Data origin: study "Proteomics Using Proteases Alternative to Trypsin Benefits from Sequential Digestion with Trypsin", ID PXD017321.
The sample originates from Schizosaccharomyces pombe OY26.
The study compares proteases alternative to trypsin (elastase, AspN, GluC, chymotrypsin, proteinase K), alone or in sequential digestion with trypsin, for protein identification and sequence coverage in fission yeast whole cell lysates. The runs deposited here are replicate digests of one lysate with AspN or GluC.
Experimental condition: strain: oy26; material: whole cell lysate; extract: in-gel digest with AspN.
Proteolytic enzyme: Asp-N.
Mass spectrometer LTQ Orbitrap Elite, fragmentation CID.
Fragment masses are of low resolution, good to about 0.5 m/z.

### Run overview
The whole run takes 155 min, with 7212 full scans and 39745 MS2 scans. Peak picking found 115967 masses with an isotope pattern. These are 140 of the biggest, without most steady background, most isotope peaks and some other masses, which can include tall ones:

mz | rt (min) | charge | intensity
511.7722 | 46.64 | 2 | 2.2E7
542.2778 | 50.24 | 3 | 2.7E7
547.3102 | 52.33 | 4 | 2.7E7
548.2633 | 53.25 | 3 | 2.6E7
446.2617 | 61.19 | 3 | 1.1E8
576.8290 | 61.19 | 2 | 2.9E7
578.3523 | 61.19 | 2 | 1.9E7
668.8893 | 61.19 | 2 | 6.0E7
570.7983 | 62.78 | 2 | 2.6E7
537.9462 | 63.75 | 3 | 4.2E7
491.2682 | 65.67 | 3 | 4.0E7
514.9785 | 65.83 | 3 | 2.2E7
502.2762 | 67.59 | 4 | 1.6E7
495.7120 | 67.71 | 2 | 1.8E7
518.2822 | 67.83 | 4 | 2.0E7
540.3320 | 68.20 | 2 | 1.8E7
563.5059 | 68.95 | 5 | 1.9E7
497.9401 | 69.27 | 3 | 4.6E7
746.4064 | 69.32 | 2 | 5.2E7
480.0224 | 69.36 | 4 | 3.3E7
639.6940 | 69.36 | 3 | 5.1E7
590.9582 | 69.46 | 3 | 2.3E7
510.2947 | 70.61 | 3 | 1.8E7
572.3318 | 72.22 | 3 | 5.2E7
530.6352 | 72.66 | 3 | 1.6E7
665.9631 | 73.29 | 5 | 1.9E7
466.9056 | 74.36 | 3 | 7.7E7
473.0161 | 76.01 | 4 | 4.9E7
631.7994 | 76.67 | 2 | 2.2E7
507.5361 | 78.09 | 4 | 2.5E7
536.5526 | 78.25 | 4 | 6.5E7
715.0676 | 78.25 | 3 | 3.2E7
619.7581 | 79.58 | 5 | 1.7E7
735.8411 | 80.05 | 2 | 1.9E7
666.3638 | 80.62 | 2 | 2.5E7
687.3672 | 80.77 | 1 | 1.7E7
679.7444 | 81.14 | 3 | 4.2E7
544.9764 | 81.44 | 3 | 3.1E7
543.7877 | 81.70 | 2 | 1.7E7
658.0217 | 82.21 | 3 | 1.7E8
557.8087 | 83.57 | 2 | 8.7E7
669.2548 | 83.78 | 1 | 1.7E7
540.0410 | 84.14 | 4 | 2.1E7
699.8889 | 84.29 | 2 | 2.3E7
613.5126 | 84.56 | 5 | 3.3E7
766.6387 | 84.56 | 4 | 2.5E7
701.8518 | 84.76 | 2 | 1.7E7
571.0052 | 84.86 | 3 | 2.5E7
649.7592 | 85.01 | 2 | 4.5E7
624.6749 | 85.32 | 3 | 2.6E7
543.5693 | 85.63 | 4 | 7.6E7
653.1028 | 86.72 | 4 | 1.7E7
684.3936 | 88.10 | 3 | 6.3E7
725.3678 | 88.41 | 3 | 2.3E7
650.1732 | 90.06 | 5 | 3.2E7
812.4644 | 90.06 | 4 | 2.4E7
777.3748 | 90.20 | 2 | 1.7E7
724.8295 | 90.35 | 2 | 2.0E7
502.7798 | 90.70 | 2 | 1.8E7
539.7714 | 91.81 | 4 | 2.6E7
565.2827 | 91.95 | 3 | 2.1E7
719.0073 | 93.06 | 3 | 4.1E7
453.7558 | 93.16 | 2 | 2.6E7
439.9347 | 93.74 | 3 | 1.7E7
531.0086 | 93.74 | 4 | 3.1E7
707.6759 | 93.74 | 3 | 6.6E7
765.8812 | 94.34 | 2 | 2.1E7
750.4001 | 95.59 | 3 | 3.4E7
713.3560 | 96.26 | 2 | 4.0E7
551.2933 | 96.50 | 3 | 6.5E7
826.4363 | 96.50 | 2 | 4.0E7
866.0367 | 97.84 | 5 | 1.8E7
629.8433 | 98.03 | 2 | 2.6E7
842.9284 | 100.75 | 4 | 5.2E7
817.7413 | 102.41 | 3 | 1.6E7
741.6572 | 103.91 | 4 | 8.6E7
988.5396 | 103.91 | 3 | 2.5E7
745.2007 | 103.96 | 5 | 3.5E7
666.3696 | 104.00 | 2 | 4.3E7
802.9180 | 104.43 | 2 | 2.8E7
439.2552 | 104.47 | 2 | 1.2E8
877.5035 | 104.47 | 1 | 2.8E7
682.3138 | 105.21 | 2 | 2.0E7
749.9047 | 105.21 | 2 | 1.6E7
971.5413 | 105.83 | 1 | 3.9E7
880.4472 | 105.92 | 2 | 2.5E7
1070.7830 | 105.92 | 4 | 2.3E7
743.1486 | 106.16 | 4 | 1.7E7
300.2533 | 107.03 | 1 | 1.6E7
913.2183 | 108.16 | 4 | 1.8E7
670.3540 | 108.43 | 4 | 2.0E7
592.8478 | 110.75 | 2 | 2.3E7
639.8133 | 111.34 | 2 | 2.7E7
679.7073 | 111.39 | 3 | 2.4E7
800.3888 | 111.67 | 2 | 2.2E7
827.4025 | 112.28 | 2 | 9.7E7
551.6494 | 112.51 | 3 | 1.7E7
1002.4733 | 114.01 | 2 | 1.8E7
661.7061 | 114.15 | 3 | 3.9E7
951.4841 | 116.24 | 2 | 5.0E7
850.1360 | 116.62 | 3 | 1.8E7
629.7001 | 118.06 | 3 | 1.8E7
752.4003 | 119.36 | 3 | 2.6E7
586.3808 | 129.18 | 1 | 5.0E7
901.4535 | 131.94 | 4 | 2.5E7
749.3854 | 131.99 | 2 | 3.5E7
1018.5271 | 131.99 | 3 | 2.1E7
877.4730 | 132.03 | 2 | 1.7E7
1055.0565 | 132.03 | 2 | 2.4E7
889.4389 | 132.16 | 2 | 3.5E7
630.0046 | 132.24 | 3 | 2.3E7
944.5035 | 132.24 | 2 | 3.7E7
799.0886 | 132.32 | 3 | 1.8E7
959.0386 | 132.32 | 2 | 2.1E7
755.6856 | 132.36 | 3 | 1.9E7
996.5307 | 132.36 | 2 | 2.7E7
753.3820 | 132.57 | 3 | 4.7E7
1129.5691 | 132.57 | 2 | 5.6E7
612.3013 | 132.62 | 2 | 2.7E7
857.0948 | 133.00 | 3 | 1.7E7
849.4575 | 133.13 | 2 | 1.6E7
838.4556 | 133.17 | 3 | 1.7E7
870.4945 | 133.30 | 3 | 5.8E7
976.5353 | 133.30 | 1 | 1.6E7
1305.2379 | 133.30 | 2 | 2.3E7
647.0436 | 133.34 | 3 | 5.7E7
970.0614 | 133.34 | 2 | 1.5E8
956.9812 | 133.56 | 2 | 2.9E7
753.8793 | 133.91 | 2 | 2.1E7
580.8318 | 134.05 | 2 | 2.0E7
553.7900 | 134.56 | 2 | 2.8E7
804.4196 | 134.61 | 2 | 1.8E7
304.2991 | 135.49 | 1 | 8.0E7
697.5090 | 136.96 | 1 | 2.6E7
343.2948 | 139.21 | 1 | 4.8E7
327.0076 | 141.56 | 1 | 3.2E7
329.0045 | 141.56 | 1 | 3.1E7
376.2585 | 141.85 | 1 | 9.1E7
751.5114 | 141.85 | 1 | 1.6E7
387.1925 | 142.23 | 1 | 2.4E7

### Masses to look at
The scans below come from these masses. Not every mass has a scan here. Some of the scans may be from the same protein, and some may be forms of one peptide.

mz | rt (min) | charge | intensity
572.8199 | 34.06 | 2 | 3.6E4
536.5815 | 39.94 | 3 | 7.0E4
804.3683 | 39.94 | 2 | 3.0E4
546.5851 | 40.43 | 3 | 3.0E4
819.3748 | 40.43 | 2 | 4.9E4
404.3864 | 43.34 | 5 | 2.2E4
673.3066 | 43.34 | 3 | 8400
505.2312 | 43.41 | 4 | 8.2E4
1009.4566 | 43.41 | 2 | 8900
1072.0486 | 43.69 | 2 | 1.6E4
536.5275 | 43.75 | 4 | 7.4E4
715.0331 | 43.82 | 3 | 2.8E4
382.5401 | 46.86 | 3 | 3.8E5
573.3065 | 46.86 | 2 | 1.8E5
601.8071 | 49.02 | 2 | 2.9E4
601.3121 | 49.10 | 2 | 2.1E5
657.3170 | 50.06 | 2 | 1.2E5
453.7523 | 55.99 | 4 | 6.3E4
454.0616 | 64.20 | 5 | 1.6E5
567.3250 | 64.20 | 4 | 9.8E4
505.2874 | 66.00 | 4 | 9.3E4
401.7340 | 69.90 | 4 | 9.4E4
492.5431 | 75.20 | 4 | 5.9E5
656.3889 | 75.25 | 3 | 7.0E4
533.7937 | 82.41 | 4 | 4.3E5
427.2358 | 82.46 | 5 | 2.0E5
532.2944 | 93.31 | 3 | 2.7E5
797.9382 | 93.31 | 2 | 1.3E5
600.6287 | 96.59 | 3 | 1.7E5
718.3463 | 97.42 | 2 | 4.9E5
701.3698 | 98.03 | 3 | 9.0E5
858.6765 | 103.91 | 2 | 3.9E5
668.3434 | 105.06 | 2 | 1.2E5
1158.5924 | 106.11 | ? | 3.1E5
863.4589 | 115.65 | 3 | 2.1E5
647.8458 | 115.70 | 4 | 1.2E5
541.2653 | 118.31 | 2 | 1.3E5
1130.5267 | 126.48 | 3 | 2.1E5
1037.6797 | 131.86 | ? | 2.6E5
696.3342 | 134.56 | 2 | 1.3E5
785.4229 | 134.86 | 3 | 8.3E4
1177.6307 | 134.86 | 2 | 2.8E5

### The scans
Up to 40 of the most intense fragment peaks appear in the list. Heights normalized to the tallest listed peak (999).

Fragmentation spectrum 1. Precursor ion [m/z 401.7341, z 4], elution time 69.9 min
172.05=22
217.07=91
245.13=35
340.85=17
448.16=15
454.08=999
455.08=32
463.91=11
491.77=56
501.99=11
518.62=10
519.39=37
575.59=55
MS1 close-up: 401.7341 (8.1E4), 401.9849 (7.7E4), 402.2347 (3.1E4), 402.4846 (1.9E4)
Peptide: MIPIAIRWQGKKY [probable]
From: Ubiquitin carboxyl-terminal hydrolase 6 (ubp6, Q92353)
Explained peaks: y11(3+) = 454.08, a2 = 217.07, b2 = 245.13

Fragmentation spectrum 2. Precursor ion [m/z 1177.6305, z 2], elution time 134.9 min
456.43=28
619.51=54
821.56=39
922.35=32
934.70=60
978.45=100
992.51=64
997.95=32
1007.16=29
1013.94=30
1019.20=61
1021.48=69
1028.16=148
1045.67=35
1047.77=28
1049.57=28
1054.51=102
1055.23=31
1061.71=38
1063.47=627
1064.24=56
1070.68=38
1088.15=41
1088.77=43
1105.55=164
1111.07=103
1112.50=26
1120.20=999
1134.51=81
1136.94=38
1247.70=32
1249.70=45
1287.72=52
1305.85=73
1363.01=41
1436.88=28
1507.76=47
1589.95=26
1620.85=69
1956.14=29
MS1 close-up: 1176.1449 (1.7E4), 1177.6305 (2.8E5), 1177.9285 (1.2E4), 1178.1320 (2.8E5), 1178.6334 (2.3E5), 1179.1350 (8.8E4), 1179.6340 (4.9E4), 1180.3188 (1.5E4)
Peptide: DIINYPYLLSLGTSEYIVALP [probable]
From: Heat shock protein 70 homolog lhs1 (SPAC1F5.06, Q10061)
Explained peaks: b9 = 1105.55, b11 = 1305.85, y15-H2O = 1620.85, b5 = 619.51, b11-H2O = 1287.72, y12 = 1249.70, b9-NH3 = 1088.77, b17 = 1956.14, b4 = 456.43, y10 = 1049.57

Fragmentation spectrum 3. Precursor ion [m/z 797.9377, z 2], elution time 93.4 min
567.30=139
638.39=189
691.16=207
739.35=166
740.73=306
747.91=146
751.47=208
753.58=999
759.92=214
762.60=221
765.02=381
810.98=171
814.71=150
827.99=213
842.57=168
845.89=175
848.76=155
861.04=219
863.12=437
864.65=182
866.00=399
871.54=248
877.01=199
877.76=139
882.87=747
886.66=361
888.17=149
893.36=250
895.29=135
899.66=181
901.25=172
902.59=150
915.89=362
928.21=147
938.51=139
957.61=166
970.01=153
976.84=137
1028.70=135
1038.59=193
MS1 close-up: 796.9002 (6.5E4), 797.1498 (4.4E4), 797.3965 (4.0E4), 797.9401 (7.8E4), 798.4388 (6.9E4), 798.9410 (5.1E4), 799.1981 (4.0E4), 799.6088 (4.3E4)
Peptide: DVKTLSSLLAKYQE [probable]
From: Thioredoxin-2, mitochondrial (trx2, O94504)
Explained peaks: y13(2+) = 740.73, y6 = 751.47, y12(2+) = 691.16, y9 = 1038.59, y5 = 638.39, y7 = 864.65, b9 = 957.61, y4 = 567.30, b10 = 1028.70

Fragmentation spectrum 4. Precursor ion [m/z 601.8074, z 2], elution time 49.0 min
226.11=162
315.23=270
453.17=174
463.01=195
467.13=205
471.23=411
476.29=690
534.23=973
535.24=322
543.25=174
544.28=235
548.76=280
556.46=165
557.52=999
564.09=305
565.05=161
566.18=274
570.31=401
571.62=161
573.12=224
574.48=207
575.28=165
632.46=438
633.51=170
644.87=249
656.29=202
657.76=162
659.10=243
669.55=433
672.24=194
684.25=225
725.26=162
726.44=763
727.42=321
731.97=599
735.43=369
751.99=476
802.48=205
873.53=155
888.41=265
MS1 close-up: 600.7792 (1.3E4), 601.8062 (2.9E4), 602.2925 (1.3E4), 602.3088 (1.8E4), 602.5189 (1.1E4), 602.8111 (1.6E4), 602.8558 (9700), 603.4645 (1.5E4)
Peptide: DAAAAAVRPGTTT via the M+1 peak [outside chance]; DAAAAAVR[Deamidated]PGTTT [outside chance]
Either deamidation, or the instrument picked a heavier isotope.
From: Methionine aminopeptidase 1 (fma1, O59730), if the peptide is right
Explained peaks for the first candidate: b8 = 726.44, y5 = 476.29, y6 = 632.46, b6 = 471.23, b7 = 570.31, b8 isotope = 727.42, y8 = 802.48, b6-H2O = 453.17, y6 isotope = 633.51, y9 = 873.53

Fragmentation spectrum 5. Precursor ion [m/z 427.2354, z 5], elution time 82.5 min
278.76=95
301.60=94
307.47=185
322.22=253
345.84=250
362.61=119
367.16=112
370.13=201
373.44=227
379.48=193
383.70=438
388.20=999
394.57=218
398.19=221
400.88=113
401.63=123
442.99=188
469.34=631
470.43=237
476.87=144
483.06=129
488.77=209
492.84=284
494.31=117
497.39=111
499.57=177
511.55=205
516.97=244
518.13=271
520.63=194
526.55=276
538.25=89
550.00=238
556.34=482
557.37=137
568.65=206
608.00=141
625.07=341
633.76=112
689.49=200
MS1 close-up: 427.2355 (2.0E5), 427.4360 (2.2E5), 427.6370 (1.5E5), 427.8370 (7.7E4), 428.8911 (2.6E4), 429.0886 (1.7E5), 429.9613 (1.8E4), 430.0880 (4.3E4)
Peptide: DRYKKLDDTLKSISFRF [secure]
From: Heat shock protein 70 homolog lhs1 (SPAC1F5.06, Q10061)
Explained peaks: y3 = 469.34, y4 = 556.34, b10(2+) = 625.07, y2 = 322.22, y9(2+) = 550.00, y3 isotope = 470.43, b9(2+) = 568.65, y8(2+) = 499.57, y4 isotope = 557.37

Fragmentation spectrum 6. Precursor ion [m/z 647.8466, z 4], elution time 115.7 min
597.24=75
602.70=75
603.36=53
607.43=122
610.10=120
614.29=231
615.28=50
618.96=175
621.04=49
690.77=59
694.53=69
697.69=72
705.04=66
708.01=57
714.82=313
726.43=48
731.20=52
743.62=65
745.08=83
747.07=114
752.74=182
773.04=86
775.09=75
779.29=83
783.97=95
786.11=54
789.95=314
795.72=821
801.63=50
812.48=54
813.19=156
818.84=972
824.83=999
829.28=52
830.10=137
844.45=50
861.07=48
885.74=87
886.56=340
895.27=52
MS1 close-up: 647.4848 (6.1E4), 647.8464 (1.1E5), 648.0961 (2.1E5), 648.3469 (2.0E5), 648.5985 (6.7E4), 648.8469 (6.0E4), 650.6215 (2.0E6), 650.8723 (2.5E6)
Peptide: DAQLEKVYAFHLEILKELNESV [secure]
From: Vacuolar transporter chaperone complex subunit 2 (vtc2, O13718)
Explained peaks: b18(3+) = 714.82, b13(2+) = 773.04, y13(2+) = 786.11

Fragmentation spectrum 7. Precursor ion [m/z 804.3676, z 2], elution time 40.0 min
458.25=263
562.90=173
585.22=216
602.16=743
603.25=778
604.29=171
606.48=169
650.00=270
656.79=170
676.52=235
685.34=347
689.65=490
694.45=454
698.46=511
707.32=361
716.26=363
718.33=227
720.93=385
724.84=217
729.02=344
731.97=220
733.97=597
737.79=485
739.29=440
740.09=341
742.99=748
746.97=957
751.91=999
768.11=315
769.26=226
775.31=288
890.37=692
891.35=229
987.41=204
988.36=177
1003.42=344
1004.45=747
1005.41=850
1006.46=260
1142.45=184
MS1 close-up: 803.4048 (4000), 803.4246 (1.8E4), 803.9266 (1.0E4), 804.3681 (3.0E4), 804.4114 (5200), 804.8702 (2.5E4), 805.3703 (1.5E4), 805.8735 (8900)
Peptide: DFRKVEDDHSTTAS [secure]
From: Vacuolar transporter chaperone complex subunit 2 (vtc2, O13718)
Explained peaks: b13(2+) = 751.91, y13(2+) = 746.97, b8 = 1005.41, y6 = 603.25, b7 = 890.37, b6 = 775.31, b8 isotope = 1006.46, b7 isotope = 891.35, y7 = 718.33, y6-H2O = 585.22, b8-H2O = 987.41, b9 = 1142.45, y6 isotope = 604.29

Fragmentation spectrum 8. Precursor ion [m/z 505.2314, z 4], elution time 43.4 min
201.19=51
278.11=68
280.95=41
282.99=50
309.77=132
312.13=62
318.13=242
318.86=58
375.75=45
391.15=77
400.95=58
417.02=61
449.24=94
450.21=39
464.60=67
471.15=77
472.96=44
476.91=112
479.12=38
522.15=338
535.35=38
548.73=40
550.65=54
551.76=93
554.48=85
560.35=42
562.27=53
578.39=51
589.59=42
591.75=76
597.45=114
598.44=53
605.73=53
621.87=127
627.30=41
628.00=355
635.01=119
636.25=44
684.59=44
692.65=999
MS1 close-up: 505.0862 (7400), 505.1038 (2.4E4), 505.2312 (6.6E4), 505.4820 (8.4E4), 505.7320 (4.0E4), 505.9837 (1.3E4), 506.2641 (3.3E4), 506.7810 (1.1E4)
Peptide: DIERPC[Carbamidomethyl]RDPEDWHRH [secure]
From: Vacuolar transporter chaperone complex subunit 2 (vtc2, O13718)
Explained peaks: b11(2+) = 692.65, b8(2+) = 522.15, y4(2+) = 318.13, b14(3+) = 621.87, b10(2+) or y14(3+) = 635.01, y13(3+) = 597.45, y3 = 449.24, y12(3+) = 554.48, y2 = 312.13, y3 isotope = 450.21

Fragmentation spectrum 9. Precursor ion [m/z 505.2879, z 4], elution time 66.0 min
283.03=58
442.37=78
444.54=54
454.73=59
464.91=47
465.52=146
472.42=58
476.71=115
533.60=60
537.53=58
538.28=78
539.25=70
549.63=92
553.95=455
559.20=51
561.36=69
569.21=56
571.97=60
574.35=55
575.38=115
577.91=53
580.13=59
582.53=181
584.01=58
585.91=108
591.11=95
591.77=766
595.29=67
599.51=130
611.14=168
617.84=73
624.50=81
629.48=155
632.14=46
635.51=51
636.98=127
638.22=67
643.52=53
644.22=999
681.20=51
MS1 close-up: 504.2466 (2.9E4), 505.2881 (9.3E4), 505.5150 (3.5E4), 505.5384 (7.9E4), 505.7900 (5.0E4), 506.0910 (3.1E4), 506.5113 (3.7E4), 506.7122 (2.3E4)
Peptide: DRPRIHTAKYLLGHIID [probable]
From: Ribose-phosphate pyrophosphokinase 1 (SPAC4A8.14, P41831)
Explained peaks: b15(3+) = 591.77, b14(3+) or y5 = 553.95, b8-H2O(2+) = 465.52, y10(2+) = 571.97, y8(2+) = 472.42

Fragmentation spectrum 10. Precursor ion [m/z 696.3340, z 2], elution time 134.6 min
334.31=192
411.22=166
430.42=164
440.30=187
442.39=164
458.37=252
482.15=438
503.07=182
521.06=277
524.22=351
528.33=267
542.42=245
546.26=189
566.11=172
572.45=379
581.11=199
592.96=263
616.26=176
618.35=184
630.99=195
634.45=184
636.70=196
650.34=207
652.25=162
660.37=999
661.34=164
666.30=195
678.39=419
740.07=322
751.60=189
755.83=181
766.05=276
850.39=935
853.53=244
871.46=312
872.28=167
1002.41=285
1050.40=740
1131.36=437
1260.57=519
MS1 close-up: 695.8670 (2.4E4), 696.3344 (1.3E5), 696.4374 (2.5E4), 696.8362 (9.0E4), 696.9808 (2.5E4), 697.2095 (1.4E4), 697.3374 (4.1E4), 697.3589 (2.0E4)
Peptide: DLISIDDVMEEL [secure]
From: GPN-loop GTPase 3 (fet5, O14443)
Explained peaks: y7 = 850.39, y9 = 1050.40, b11 = 1260.57, b10 = 1131.36, b5-H2O = 524.22, b8 = 871.46, b9 = 1002.41, y4 = 521.06, b5 = 542.42, b8-H2O = 853.53, b8 isotope = 872.28, b4-H2O = 411.22

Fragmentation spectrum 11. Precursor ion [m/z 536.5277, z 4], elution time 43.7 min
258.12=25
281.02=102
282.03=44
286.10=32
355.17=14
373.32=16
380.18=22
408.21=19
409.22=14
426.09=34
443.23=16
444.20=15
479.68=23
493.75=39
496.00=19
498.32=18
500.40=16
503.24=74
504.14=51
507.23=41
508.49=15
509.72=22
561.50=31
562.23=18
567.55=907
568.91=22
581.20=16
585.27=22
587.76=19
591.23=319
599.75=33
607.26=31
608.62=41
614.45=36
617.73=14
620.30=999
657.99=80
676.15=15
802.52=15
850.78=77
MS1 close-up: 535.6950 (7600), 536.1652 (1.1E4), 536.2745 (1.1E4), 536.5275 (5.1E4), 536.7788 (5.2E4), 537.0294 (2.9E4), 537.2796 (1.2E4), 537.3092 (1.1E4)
Peptide: DGLSAPSNSVQVKPKHEHNV [probable]
From: Vacuolar transporter chaperone complex subunit 2 (vtc2, O13718)
Explained peaks: y17(3+) = 620.30, y15(3+) = 567.55, y16(3+) = 591.23, y11(2+) or y18(3+) = 657.99, y15(2+) = 850.78, y10(2+) = 608.62, b3 = 286.10, a3 = 258.12

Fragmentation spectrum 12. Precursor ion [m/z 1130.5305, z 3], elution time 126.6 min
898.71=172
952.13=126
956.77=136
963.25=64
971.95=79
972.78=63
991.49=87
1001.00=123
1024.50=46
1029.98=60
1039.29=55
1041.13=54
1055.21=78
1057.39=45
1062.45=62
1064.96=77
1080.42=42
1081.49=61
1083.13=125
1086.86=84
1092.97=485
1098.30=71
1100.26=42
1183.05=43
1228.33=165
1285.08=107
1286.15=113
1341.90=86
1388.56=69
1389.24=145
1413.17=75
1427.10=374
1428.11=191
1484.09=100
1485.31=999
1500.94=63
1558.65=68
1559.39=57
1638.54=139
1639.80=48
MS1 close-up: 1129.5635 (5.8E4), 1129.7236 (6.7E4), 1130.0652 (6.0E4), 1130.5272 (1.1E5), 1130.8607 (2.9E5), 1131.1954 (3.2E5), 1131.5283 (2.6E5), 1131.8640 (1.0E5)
Peptide: DC[Carbamidomethyl]FPSTLNYYAFPKSVC[Carbamidomethyl]TSVNEIIC[Carbamidomethyl]HGIP [probable]
From: Methionine aminopeptidase 1 (fma1, O59730)
Explained peaks: y25-H2O(2+) or y25-NH3(2+) = 1427.10, y21(2+) = 1228.33, y22(2+) = 1285.08, b25(2+) or y26(2+) = 1484.09, y23(2+) = 1341.90, y19(2+) = 1064.96, b9 = 1098.30, b13-H2O = 1558.65, b9-NH3 = 1081.49, b9-H2O = 1080.42

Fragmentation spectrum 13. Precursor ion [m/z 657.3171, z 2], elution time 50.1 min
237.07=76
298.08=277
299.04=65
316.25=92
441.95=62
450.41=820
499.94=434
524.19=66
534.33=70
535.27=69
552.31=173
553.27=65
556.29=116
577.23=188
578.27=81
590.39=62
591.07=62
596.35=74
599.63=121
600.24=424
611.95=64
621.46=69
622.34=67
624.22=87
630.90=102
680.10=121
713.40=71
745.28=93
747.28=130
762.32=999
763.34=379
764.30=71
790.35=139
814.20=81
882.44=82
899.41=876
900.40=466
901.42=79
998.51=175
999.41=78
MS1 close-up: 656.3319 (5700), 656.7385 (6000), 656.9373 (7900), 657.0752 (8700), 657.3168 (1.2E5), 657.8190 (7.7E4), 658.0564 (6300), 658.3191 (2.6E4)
Peptide: DSIVHNAC[Carbamidomethyl]IER [secure]
From: Methionine aminopeptidase 1 (fma1, O59730)
Explained peaks: y6 = 762.32, y7 = 899.41, y7(2+) = 450.41, y7 isotope = 900.40, y8(2+) = 499.94, y10(2+) = 600.24, y6 isotope = 763.34, b3-H2O = 298.08, y4 = 577.23, y8 = 998.51, b5 = 552.31, y9(2+) = 556.29, y6-NH3 = 745.28, b3 = 316.25, y7-NH3 = 882.44, y4 isotope = 578.27, y8 isotope = 999.41, b5-H2O = 534.33, a5 = 524.19, b5 isotope = 553.27

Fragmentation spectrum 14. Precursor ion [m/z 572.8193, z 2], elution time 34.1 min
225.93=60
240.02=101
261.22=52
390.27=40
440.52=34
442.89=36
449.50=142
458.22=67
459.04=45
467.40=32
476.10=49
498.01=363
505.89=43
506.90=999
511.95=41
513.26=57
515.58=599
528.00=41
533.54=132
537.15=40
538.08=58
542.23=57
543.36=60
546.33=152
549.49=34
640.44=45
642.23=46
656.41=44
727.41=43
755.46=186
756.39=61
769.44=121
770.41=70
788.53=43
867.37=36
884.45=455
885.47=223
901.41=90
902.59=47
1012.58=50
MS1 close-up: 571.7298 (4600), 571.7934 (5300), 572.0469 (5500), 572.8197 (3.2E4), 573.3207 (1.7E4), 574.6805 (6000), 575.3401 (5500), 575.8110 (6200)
Peptide: DKLREIEKN [secure]
From: Ubiquitin carboxyl-terminal hydrolase 6 (ubp6, Q92353)
Explained peaks: b8(2+) = 506.90, y8(2+) = 515.58, b7 = 884.45, b7 isotope = 885.47, b6 = 755.46, y7 = 901.41, b6 isotope = 756.39, b4 = 513.26, y2 = 261.22, y7 isotope = 902.59, b5 = 642.23, y6 = 788.53, a6 = 727.41, y3 = 390.27, b7-NH3 = 867.37

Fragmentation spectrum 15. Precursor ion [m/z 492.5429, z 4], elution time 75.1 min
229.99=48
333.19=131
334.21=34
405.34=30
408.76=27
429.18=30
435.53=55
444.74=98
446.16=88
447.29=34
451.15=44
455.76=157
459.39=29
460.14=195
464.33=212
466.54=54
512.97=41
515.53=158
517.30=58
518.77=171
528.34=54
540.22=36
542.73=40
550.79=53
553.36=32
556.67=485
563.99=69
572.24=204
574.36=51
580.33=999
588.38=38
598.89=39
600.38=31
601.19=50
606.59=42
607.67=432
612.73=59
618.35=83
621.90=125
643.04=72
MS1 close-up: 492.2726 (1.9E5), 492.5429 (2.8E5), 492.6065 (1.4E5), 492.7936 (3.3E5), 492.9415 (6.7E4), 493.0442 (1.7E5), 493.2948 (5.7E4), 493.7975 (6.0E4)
Peptide: DNALRLASAKLERRLQI [secure]
From: Heat shock protein 70 homolog lhs1 (SPAC1F5.06, Q10061)
Explained peaks: y15(3+) = 580.33, y14(3+) = 556.67, y10(2+) = 607.67, y7(2+) = 464.33, y13(3+) = 518.77, y16(3+) = 618.35, y11(2+) = 643.04, y8(2+) = 528.34, b2 = 229.99

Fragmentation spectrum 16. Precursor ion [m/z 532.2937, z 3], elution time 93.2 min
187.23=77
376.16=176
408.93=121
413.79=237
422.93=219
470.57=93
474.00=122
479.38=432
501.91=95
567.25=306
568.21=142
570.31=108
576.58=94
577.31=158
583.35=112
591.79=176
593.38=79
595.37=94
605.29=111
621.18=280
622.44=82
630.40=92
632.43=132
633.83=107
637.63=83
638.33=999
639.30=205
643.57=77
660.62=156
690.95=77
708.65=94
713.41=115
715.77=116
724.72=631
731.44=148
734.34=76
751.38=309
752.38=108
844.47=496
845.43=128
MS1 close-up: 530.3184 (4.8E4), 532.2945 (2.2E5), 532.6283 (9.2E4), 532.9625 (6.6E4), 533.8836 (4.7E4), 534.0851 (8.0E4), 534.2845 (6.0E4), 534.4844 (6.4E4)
Same neutral mass as scan 3, in a different charge state and at about the same time. The peaks in common include scan 3's y4, y5, y6 and y12(2+).
Peptide: DVKTLSSLLAKYQE [secure]
From: Thioredoxin-2, mitochondrial (trx2, O94504)
Explained peaks: y5 = 638.33, b13(2+) = 724.72, b8 = 844.47, b9(2+) = 479.38, y6 = 751.38, y4 = 567.25, b8-H2O(2+) = 413.79, b8(2+) = 422.93, y5 isotope = 639.30, y6(2+) = 376.16, b12(2+) = 660.62, b7 or y13-H2O(2+) = 731.44, y4 isotope = 568.21, b8 isotope = 845.43, b7-H2O = 713.41, y6 isotope = 752.38, y10(2+) = 576.58, a2 = 187.23, y12(2+) = 690.95, y6-NH3 = 734.34

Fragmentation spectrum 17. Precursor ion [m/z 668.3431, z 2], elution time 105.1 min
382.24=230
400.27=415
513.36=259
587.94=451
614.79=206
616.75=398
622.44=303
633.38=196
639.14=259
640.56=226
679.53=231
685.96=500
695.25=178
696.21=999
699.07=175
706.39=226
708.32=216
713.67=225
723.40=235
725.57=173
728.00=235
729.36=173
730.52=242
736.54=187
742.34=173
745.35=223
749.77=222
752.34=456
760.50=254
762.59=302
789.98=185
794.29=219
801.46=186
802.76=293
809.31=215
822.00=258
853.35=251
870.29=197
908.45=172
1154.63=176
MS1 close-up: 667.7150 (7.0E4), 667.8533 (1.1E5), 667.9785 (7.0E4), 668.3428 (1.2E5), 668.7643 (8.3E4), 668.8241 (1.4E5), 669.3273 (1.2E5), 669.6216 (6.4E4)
Peptide: DNALIEEALGKY [uncertain]
From: Large ribosomal subunit protein uL30A (rlp7, P17937), if the peptide is right
Explained peaks: y7 = 809.31, b11 = 1154.63

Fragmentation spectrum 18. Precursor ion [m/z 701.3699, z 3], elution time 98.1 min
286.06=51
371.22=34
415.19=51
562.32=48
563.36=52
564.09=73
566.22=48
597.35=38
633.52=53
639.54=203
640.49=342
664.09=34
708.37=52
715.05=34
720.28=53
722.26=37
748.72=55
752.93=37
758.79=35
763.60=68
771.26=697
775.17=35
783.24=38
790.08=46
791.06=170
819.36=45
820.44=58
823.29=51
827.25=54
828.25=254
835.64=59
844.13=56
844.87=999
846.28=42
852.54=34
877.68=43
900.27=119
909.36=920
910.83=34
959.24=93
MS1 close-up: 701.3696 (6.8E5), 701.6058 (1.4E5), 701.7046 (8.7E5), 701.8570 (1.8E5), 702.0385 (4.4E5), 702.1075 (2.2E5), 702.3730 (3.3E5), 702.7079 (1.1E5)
Peptide: DAVEFC[Carbamidomethyl]TPELSQKLIPVR [probable]
From: Ubiquitin carboxyl-terminal hydrolase 6 (ubp6, Q92353)
Explained peaks: y14(2+) = 844.87, y15(2+) = 909.36, y13(2+) = 771.26, y11(2+) = 640.49, y16(3+) = 639.54, y15-H2O(2+) or y15-NH3(2+) = 900.27, b3 = 286.06, b4 = 415.19, b7 = 823.29, b5 = 562.32, y5 = 597.35, b6 = 722.26, y3 = 371.22

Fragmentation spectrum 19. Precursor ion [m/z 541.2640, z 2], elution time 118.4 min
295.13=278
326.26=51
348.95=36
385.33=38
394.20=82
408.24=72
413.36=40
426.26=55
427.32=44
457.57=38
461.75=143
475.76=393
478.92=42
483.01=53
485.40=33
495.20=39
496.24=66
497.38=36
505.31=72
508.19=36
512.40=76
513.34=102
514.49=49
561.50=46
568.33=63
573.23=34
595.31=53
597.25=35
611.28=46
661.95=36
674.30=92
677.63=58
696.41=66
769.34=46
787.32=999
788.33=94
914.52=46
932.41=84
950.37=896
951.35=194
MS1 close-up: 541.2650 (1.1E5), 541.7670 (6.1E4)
Peptide: DPISTC[Carbamidomethyl]LYL [secure]
From: Vacuolar transporter chaperone complex subunit 2 (vtc2, O13718)
Explained peaks: b7 = 787.32, b8 = 950.37, y2 = 295.13, b8 isotope = 951.35, b7 isotope = 788.33, b6 = 674.30, b8-H2O = 932.41, y3 = 408.24, b5-H2O = 496.24, y4 = 568.33, b3 = 326.26, b7-H2O = 769.34

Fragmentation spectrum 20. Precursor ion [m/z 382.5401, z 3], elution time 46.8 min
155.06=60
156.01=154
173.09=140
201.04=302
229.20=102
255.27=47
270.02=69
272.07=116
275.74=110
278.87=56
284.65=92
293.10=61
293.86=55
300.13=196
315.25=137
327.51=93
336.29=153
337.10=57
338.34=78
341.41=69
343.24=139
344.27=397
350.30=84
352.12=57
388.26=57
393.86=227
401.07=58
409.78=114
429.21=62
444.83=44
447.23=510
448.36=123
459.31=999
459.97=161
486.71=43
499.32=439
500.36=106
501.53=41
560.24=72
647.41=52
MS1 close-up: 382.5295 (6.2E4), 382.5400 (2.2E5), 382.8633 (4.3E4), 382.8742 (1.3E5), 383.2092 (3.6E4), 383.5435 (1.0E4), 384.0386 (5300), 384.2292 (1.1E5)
Peptide: DRVKSLFGSH [secure]
From: Heat shock protein 70 homolog lhs1 (SPAC1F5.06, Q10061)
Explained peaks: y4 = 447.23, b4 = 499.32, y9(3+) = 344.27, y3 = 300.13, y1 = 156.01, a3 = 343.24, y6-H2O(2+) = 315.25, y4 isotope = 448.36, b2 = 272.07, b4 isotope = 500.36, b5-H2O(2+) = 284.65, b6(2+) = 350.30, y5 = 560.24, y7(2+) = 388.26, y6 = 647.41, b9-H2O(2+) = 486.71

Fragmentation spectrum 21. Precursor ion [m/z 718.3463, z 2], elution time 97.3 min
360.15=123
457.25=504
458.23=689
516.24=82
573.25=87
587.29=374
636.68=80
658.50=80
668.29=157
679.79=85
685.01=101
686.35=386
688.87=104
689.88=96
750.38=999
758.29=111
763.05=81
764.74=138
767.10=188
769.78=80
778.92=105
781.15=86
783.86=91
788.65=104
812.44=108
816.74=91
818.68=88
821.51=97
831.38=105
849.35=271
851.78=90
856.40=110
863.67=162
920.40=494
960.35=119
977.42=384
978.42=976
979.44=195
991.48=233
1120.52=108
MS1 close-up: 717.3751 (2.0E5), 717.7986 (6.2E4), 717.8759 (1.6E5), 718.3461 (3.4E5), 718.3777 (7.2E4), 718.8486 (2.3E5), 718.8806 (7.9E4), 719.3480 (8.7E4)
Peptide: DSIEAGIYEPWR [secure]
From: Vacuolar transporter chaperone complex subunit 2 (vtc2, O13718)
Explained peaks: y5 = 750.38, b9 = 978.42, y3 = 458.23, y7 = 920.40, b7 = 686.35, y4 = 587.29, b8 = 849.35, y8 = 991.48, b9 isotope = 979.44, b7-H2O = 668.29, b9-H2O = 960.35, y9 = 1120.52, b8-H2O = 831.38, b6 = 573.25, b5 = 516.24

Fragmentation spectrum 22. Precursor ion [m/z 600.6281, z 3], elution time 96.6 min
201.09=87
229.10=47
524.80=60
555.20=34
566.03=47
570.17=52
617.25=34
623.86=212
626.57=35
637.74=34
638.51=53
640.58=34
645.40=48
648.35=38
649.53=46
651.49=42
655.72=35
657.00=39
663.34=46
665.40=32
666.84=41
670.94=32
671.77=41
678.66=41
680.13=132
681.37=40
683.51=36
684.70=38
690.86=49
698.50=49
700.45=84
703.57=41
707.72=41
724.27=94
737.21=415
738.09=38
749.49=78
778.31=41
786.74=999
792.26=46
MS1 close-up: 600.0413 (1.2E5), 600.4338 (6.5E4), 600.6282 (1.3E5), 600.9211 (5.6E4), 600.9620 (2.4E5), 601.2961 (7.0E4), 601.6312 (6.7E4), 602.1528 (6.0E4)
Peptide: DIVNIDVSLYHNGFHG [probable]
From: Methionine aminopeptidase 1 (fma1, O59730)
Explained peaks: y14(2+) = 786.74, y13(2+) = 737.21, y12(2+) = 680.13, a2 = 201.09, b2 = 229.10, b5 = 555.20

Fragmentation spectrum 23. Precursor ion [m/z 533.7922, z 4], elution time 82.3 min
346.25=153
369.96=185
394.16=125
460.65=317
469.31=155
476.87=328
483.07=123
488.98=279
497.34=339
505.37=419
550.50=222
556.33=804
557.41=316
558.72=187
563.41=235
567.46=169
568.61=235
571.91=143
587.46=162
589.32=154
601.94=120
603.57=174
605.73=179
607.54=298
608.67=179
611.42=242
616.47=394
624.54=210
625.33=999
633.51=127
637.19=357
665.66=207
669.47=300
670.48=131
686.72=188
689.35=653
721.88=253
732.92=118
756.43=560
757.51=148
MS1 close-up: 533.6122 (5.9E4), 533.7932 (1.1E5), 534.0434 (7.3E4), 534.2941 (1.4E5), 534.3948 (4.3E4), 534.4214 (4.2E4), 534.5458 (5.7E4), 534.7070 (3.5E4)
The same neutral mass as scan 5, in a different charge state and at about the same time. Recurring here: that scan's b9(2+), b10(2+), y3 and y4.
Peptide: DRYKKLDDTLKSISFRF [secure]
From: Heat shock protein 70 homolog lhs1 (SPAC1F5.06, Q10061)
Explained peaks: b10(2+) = 625.33, y4 = 556.33, b11(2+) = 689.35, y6 = 756.43, b7(2+) = 460.65, y4 isotope = 557.41, y5 = 669.47, y10(2+) = 607.54, b9(2+) = 568.61, b4 = 563.41, y3 = 469.31, y6 isotope = 757.51, y5 isotope = 670.48

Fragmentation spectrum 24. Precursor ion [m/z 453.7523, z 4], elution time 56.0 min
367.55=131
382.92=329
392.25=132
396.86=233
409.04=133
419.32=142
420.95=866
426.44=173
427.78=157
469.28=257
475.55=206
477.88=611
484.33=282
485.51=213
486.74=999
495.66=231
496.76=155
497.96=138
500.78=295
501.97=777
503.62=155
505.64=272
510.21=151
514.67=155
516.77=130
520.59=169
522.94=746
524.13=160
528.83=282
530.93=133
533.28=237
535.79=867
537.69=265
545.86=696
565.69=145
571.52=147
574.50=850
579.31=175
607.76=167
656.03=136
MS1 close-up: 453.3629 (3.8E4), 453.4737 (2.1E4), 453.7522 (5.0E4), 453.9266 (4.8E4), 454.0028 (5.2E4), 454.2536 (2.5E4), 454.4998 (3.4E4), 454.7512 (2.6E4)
Peptide: DIRVPGTAYATLRGHKG [probable]
From: Uncharacterized WD repeat-containing protein C17D11.08 (SPBC17D11.08, O74763)
Explained peaks: y9(2+) = 501.97, b10(2+) = 522.94, b4 = 484.33

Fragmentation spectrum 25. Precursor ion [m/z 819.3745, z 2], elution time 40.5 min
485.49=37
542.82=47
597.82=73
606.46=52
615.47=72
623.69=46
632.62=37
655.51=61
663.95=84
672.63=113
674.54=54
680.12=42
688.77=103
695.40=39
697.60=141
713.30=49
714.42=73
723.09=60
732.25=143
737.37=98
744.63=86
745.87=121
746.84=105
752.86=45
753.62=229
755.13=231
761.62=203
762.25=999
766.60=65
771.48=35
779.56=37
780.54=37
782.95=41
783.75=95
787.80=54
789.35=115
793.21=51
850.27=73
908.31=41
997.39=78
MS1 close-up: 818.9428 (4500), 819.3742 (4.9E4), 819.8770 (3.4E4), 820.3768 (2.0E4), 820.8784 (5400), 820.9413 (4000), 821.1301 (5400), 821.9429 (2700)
Peptide: DRQRSSHFSQNFE [secure]
From: Ribose-phosphate pyrophosphokinase 1 (SPAC4A8.14, P41831)
Explained peaks: y12(2+) = 762.25, b12(2+) = 745.87, b8-NH3 = 997.39, b6-NH3 = 713.30, y7 = 908.31

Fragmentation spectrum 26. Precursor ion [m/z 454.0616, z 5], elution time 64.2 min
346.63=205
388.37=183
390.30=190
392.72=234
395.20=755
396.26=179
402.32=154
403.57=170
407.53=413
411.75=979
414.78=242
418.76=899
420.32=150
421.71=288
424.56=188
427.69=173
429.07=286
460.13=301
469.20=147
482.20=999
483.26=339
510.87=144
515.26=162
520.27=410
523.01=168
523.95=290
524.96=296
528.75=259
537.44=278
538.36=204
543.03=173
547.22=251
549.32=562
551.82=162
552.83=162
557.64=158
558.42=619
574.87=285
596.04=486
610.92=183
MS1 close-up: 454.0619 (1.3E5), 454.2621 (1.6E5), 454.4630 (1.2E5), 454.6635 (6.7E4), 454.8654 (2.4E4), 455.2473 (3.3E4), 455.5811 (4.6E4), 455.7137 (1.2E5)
Peptide: DRFTIREKKVRELLSGRY [probable]
From: Vacuolar transporter chaperone complex subunit 2 (vtc2, O13718)
Explained peaks: y4 = 482.20, y3 = 395.20, b4 = 520.27, y4 isotope = 483.26, b8(2+) = 523.95, y3 isotope = 396.26

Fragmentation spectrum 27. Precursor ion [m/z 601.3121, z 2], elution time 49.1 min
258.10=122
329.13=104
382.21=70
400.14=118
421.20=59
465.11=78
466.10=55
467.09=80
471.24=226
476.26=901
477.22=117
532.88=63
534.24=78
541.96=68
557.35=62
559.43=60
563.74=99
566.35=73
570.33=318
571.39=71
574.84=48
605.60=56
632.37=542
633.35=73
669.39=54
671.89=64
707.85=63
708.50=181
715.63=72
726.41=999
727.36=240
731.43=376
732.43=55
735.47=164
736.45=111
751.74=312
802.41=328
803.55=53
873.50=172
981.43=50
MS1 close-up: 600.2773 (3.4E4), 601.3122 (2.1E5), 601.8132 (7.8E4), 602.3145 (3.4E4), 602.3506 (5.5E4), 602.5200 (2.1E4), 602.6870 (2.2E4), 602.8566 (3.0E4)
Peptide: DAAAAAVRPGTTT [secure]
From: Methionine aminopeptidase 1 (fma1, O59730)
Explained peaks: b8 = 726.41, y5 = 476.26, y6 = 632.37, y7 = 731.43, y8 = 802.41, b7 = 570.33, b8 isotope = 727.36, b6 = 471.24, b8-H2O = 708.50, y9 = 873.50, b3 = 258.10, b5 = 400.14, y5 isotope = 477.22, b4 = 329.13, y6 isotope = 633.35, b7 isotope = 571.39, b5-H2O = 382.21, y7 isotope = 732.43, y8 isotope = 803.55, b11 = 981.43

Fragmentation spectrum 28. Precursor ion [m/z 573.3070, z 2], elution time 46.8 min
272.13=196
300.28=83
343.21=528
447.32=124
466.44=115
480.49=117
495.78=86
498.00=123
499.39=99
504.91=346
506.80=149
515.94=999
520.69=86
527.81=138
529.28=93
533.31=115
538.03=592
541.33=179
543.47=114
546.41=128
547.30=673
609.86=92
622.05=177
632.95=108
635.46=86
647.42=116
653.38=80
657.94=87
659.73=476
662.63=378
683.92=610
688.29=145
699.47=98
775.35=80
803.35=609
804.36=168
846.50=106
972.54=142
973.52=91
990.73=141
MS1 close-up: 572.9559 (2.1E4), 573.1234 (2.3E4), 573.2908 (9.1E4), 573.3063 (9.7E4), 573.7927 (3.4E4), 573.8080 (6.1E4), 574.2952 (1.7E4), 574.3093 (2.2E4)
The same neutral mass as scan 20, in a different charge state and at about the same time. The peaks in common include that scan's b2, b4, y3, y4 and y6.
Peptide: DRVKSLFGSH [secure]
From: Heat shock protein 70 homolog lhs1 (SPAC1F5.06, Q10061)
Explained peaks: y9(2+) = 515.94, a3 = 343.21, b2 = 272.13, b9-H2O = 972.54, b9 = 990.73, y4 = 447.32, y6 = 647.42, b7 = 846.50, b4 = 499.39, b6 = 699.47, b9-H2O isotope = 973.52, y3 = 300.28, y7 = 775.35

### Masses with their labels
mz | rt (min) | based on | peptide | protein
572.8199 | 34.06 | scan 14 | DKLREIEKN | ubp6
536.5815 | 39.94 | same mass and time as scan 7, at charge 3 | DFRKVEDDHSTTAS | vtc2
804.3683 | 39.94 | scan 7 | DFRKVEDDHSTTAS | vtc2
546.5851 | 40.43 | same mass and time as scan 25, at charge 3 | DRQRSSHFSQNFE | SPAC4A8.14
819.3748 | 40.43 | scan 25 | DRQRSSHFSQNFE | SPAC4A8.14
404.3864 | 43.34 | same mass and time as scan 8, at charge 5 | DIERPC[Carbamidomethyl]RDPEDWHRH | vtc2
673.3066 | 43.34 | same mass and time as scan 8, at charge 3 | DIERPC[Carbamidomethyl]RDPEDWHRH | vtc2
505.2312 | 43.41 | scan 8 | DIERPC[Carbamidomethyl]RDPEDWHRH | vtc2
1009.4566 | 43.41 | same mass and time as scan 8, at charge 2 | DIERPC[Carbamidomethyl]RDPEDWHRH | vtc2
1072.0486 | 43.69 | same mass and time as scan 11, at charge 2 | DGLSAPSNSVQVKPKHEHNV | vtc2
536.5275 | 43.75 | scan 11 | DGLSAPSNSVQVKPKHEHNV | vtc2
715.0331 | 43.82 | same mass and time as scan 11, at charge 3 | DGLSAPSNSVQVKPKHEHNV | vtc2
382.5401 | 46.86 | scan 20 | DRVKSLFGSH | SPAC1F5.06
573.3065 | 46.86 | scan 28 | DRVKSLFGSH | SPAC1F5.06
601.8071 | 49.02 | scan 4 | DAAAAAVRPGTTT via the M+1 peak (only a guess) | fma1, if the peptide is right
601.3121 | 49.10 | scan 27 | DAAAAAVRPGTTT | fma1
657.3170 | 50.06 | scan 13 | DSIVHNAC[Carbamidomethyl]IER | fma1
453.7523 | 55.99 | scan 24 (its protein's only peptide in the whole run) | DIRVPGTAYATLRGHKG | SPBC17D11.08 (rests on one peptide)
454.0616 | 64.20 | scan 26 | DRFTIREKKVRELLSGRY | vtc2
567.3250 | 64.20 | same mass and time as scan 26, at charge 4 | DRFTIREKKVRELLSGRY | vtc2
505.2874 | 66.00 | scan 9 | DRPRIHTAKYLLGHIID | SPAC4A8.14
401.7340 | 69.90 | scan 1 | MIPIAIRWQGKKY | ubp6
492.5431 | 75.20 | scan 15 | DNALRLASAKLERRLQI | SPAC1F5.06
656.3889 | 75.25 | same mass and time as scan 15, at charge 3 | DNALRLASAKLERRLQI | SPAC1F5.06
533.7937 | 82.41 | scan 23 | DRYKKLDDTLKSISFRF | SPAC1F5.06
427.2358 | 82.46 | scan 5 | DRYKKLDDTLKSISFRF | SPAC1F5.06
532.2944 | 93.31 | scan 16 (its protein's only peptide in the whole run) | DVKTLSSLLAKYQE | trx2 (rests on one peptide)
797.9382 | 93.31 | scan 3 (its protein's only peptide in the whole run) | DVKTLSSLLAKYQE | trx2 (rests on one peptide)
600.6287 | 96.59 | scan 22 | DIVNIDVSLYHNGFHG | fma1
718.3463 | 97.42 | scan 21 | DSIEAGIYEPWR | vtc2
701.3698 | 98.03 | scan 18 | DAVEFC[Carbamidomethyl]TPELSQKLIPVR | ubp6
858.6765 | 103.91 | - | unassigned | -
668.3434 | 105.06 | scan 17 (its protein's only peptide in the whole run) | DNALIEEALGKY (only a guess) | rlp7, if the peptide is right (rests on one peptide)
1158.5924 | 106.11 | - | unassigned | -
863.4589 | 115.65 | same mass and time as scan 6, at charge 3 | DAQLEKVYAFHLEILKELNESV | vtc2
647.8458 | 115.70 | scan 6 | DAQLEKVYAFHLEILKELNESV | vtc2
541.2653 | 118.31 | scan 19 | DPISTC[Carbamidomethyl]LYL | vtc2
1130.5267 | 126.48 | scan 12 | DC[Carbamidomethyl]FPSTLNYYAFPKSVC[Carbamidomethyl]TSVNEIIC[Carbamidomethyl]HGIP | fma1
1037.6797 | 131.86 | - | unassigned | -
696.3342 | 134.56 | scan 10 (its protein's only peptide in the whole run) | DLISIDDVMEEL | fet5 (rests on one peptide)
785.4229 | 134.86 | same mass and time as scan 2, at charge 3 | DIINYPYLLSLGTSEYIVALP | SPAC1F5.06
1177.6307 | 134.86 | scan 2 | DIINYPYLLSLGTSEYIVALP | SPAC1F5.06

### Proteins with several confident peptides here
- Scans 1, 14 and 18: 3 peptides of Ubiquitin carboxyl-terminal hydrolase 6 (ubp6, Q92353). These scans cover residues 2-14 and 318-344 of its 468 residues.
- Scans 2, 5, 15, 20, 23 and 28: 4 peptides of Heat shock protein 70 homolog lhs1 (SPAC1F5.06, Q10061). These scans cover residues 427-447, 538-547, 572-588 and 655-671 of its 848 residues.
- Scans 6, 7, 8, 11, 19, 21 and 26: 7 peptides of Vacuolar transporter chaperone complex subunit 2 (vtc2, O13718). These scans cover residues 5-16, 51-72, 173-192, 247-255, 307-338 and 395-409 of its 734 residues.
- Scans 9 and 25: 2 peptides of Ribose-phosphate pyrophosphokinase 1 (SPAC4A8.14, P41831). These scans cover residues 195-207 and 229-245 of its 409 residues.
- Scans 12, 13, 22 and 27: 4 peptides of Methionine aminopeptidase 1 (fma1, O59730). These scans cover residues 140-152, 156-195 and 204-219 of its 379 residues. Scan 4 may belong here too.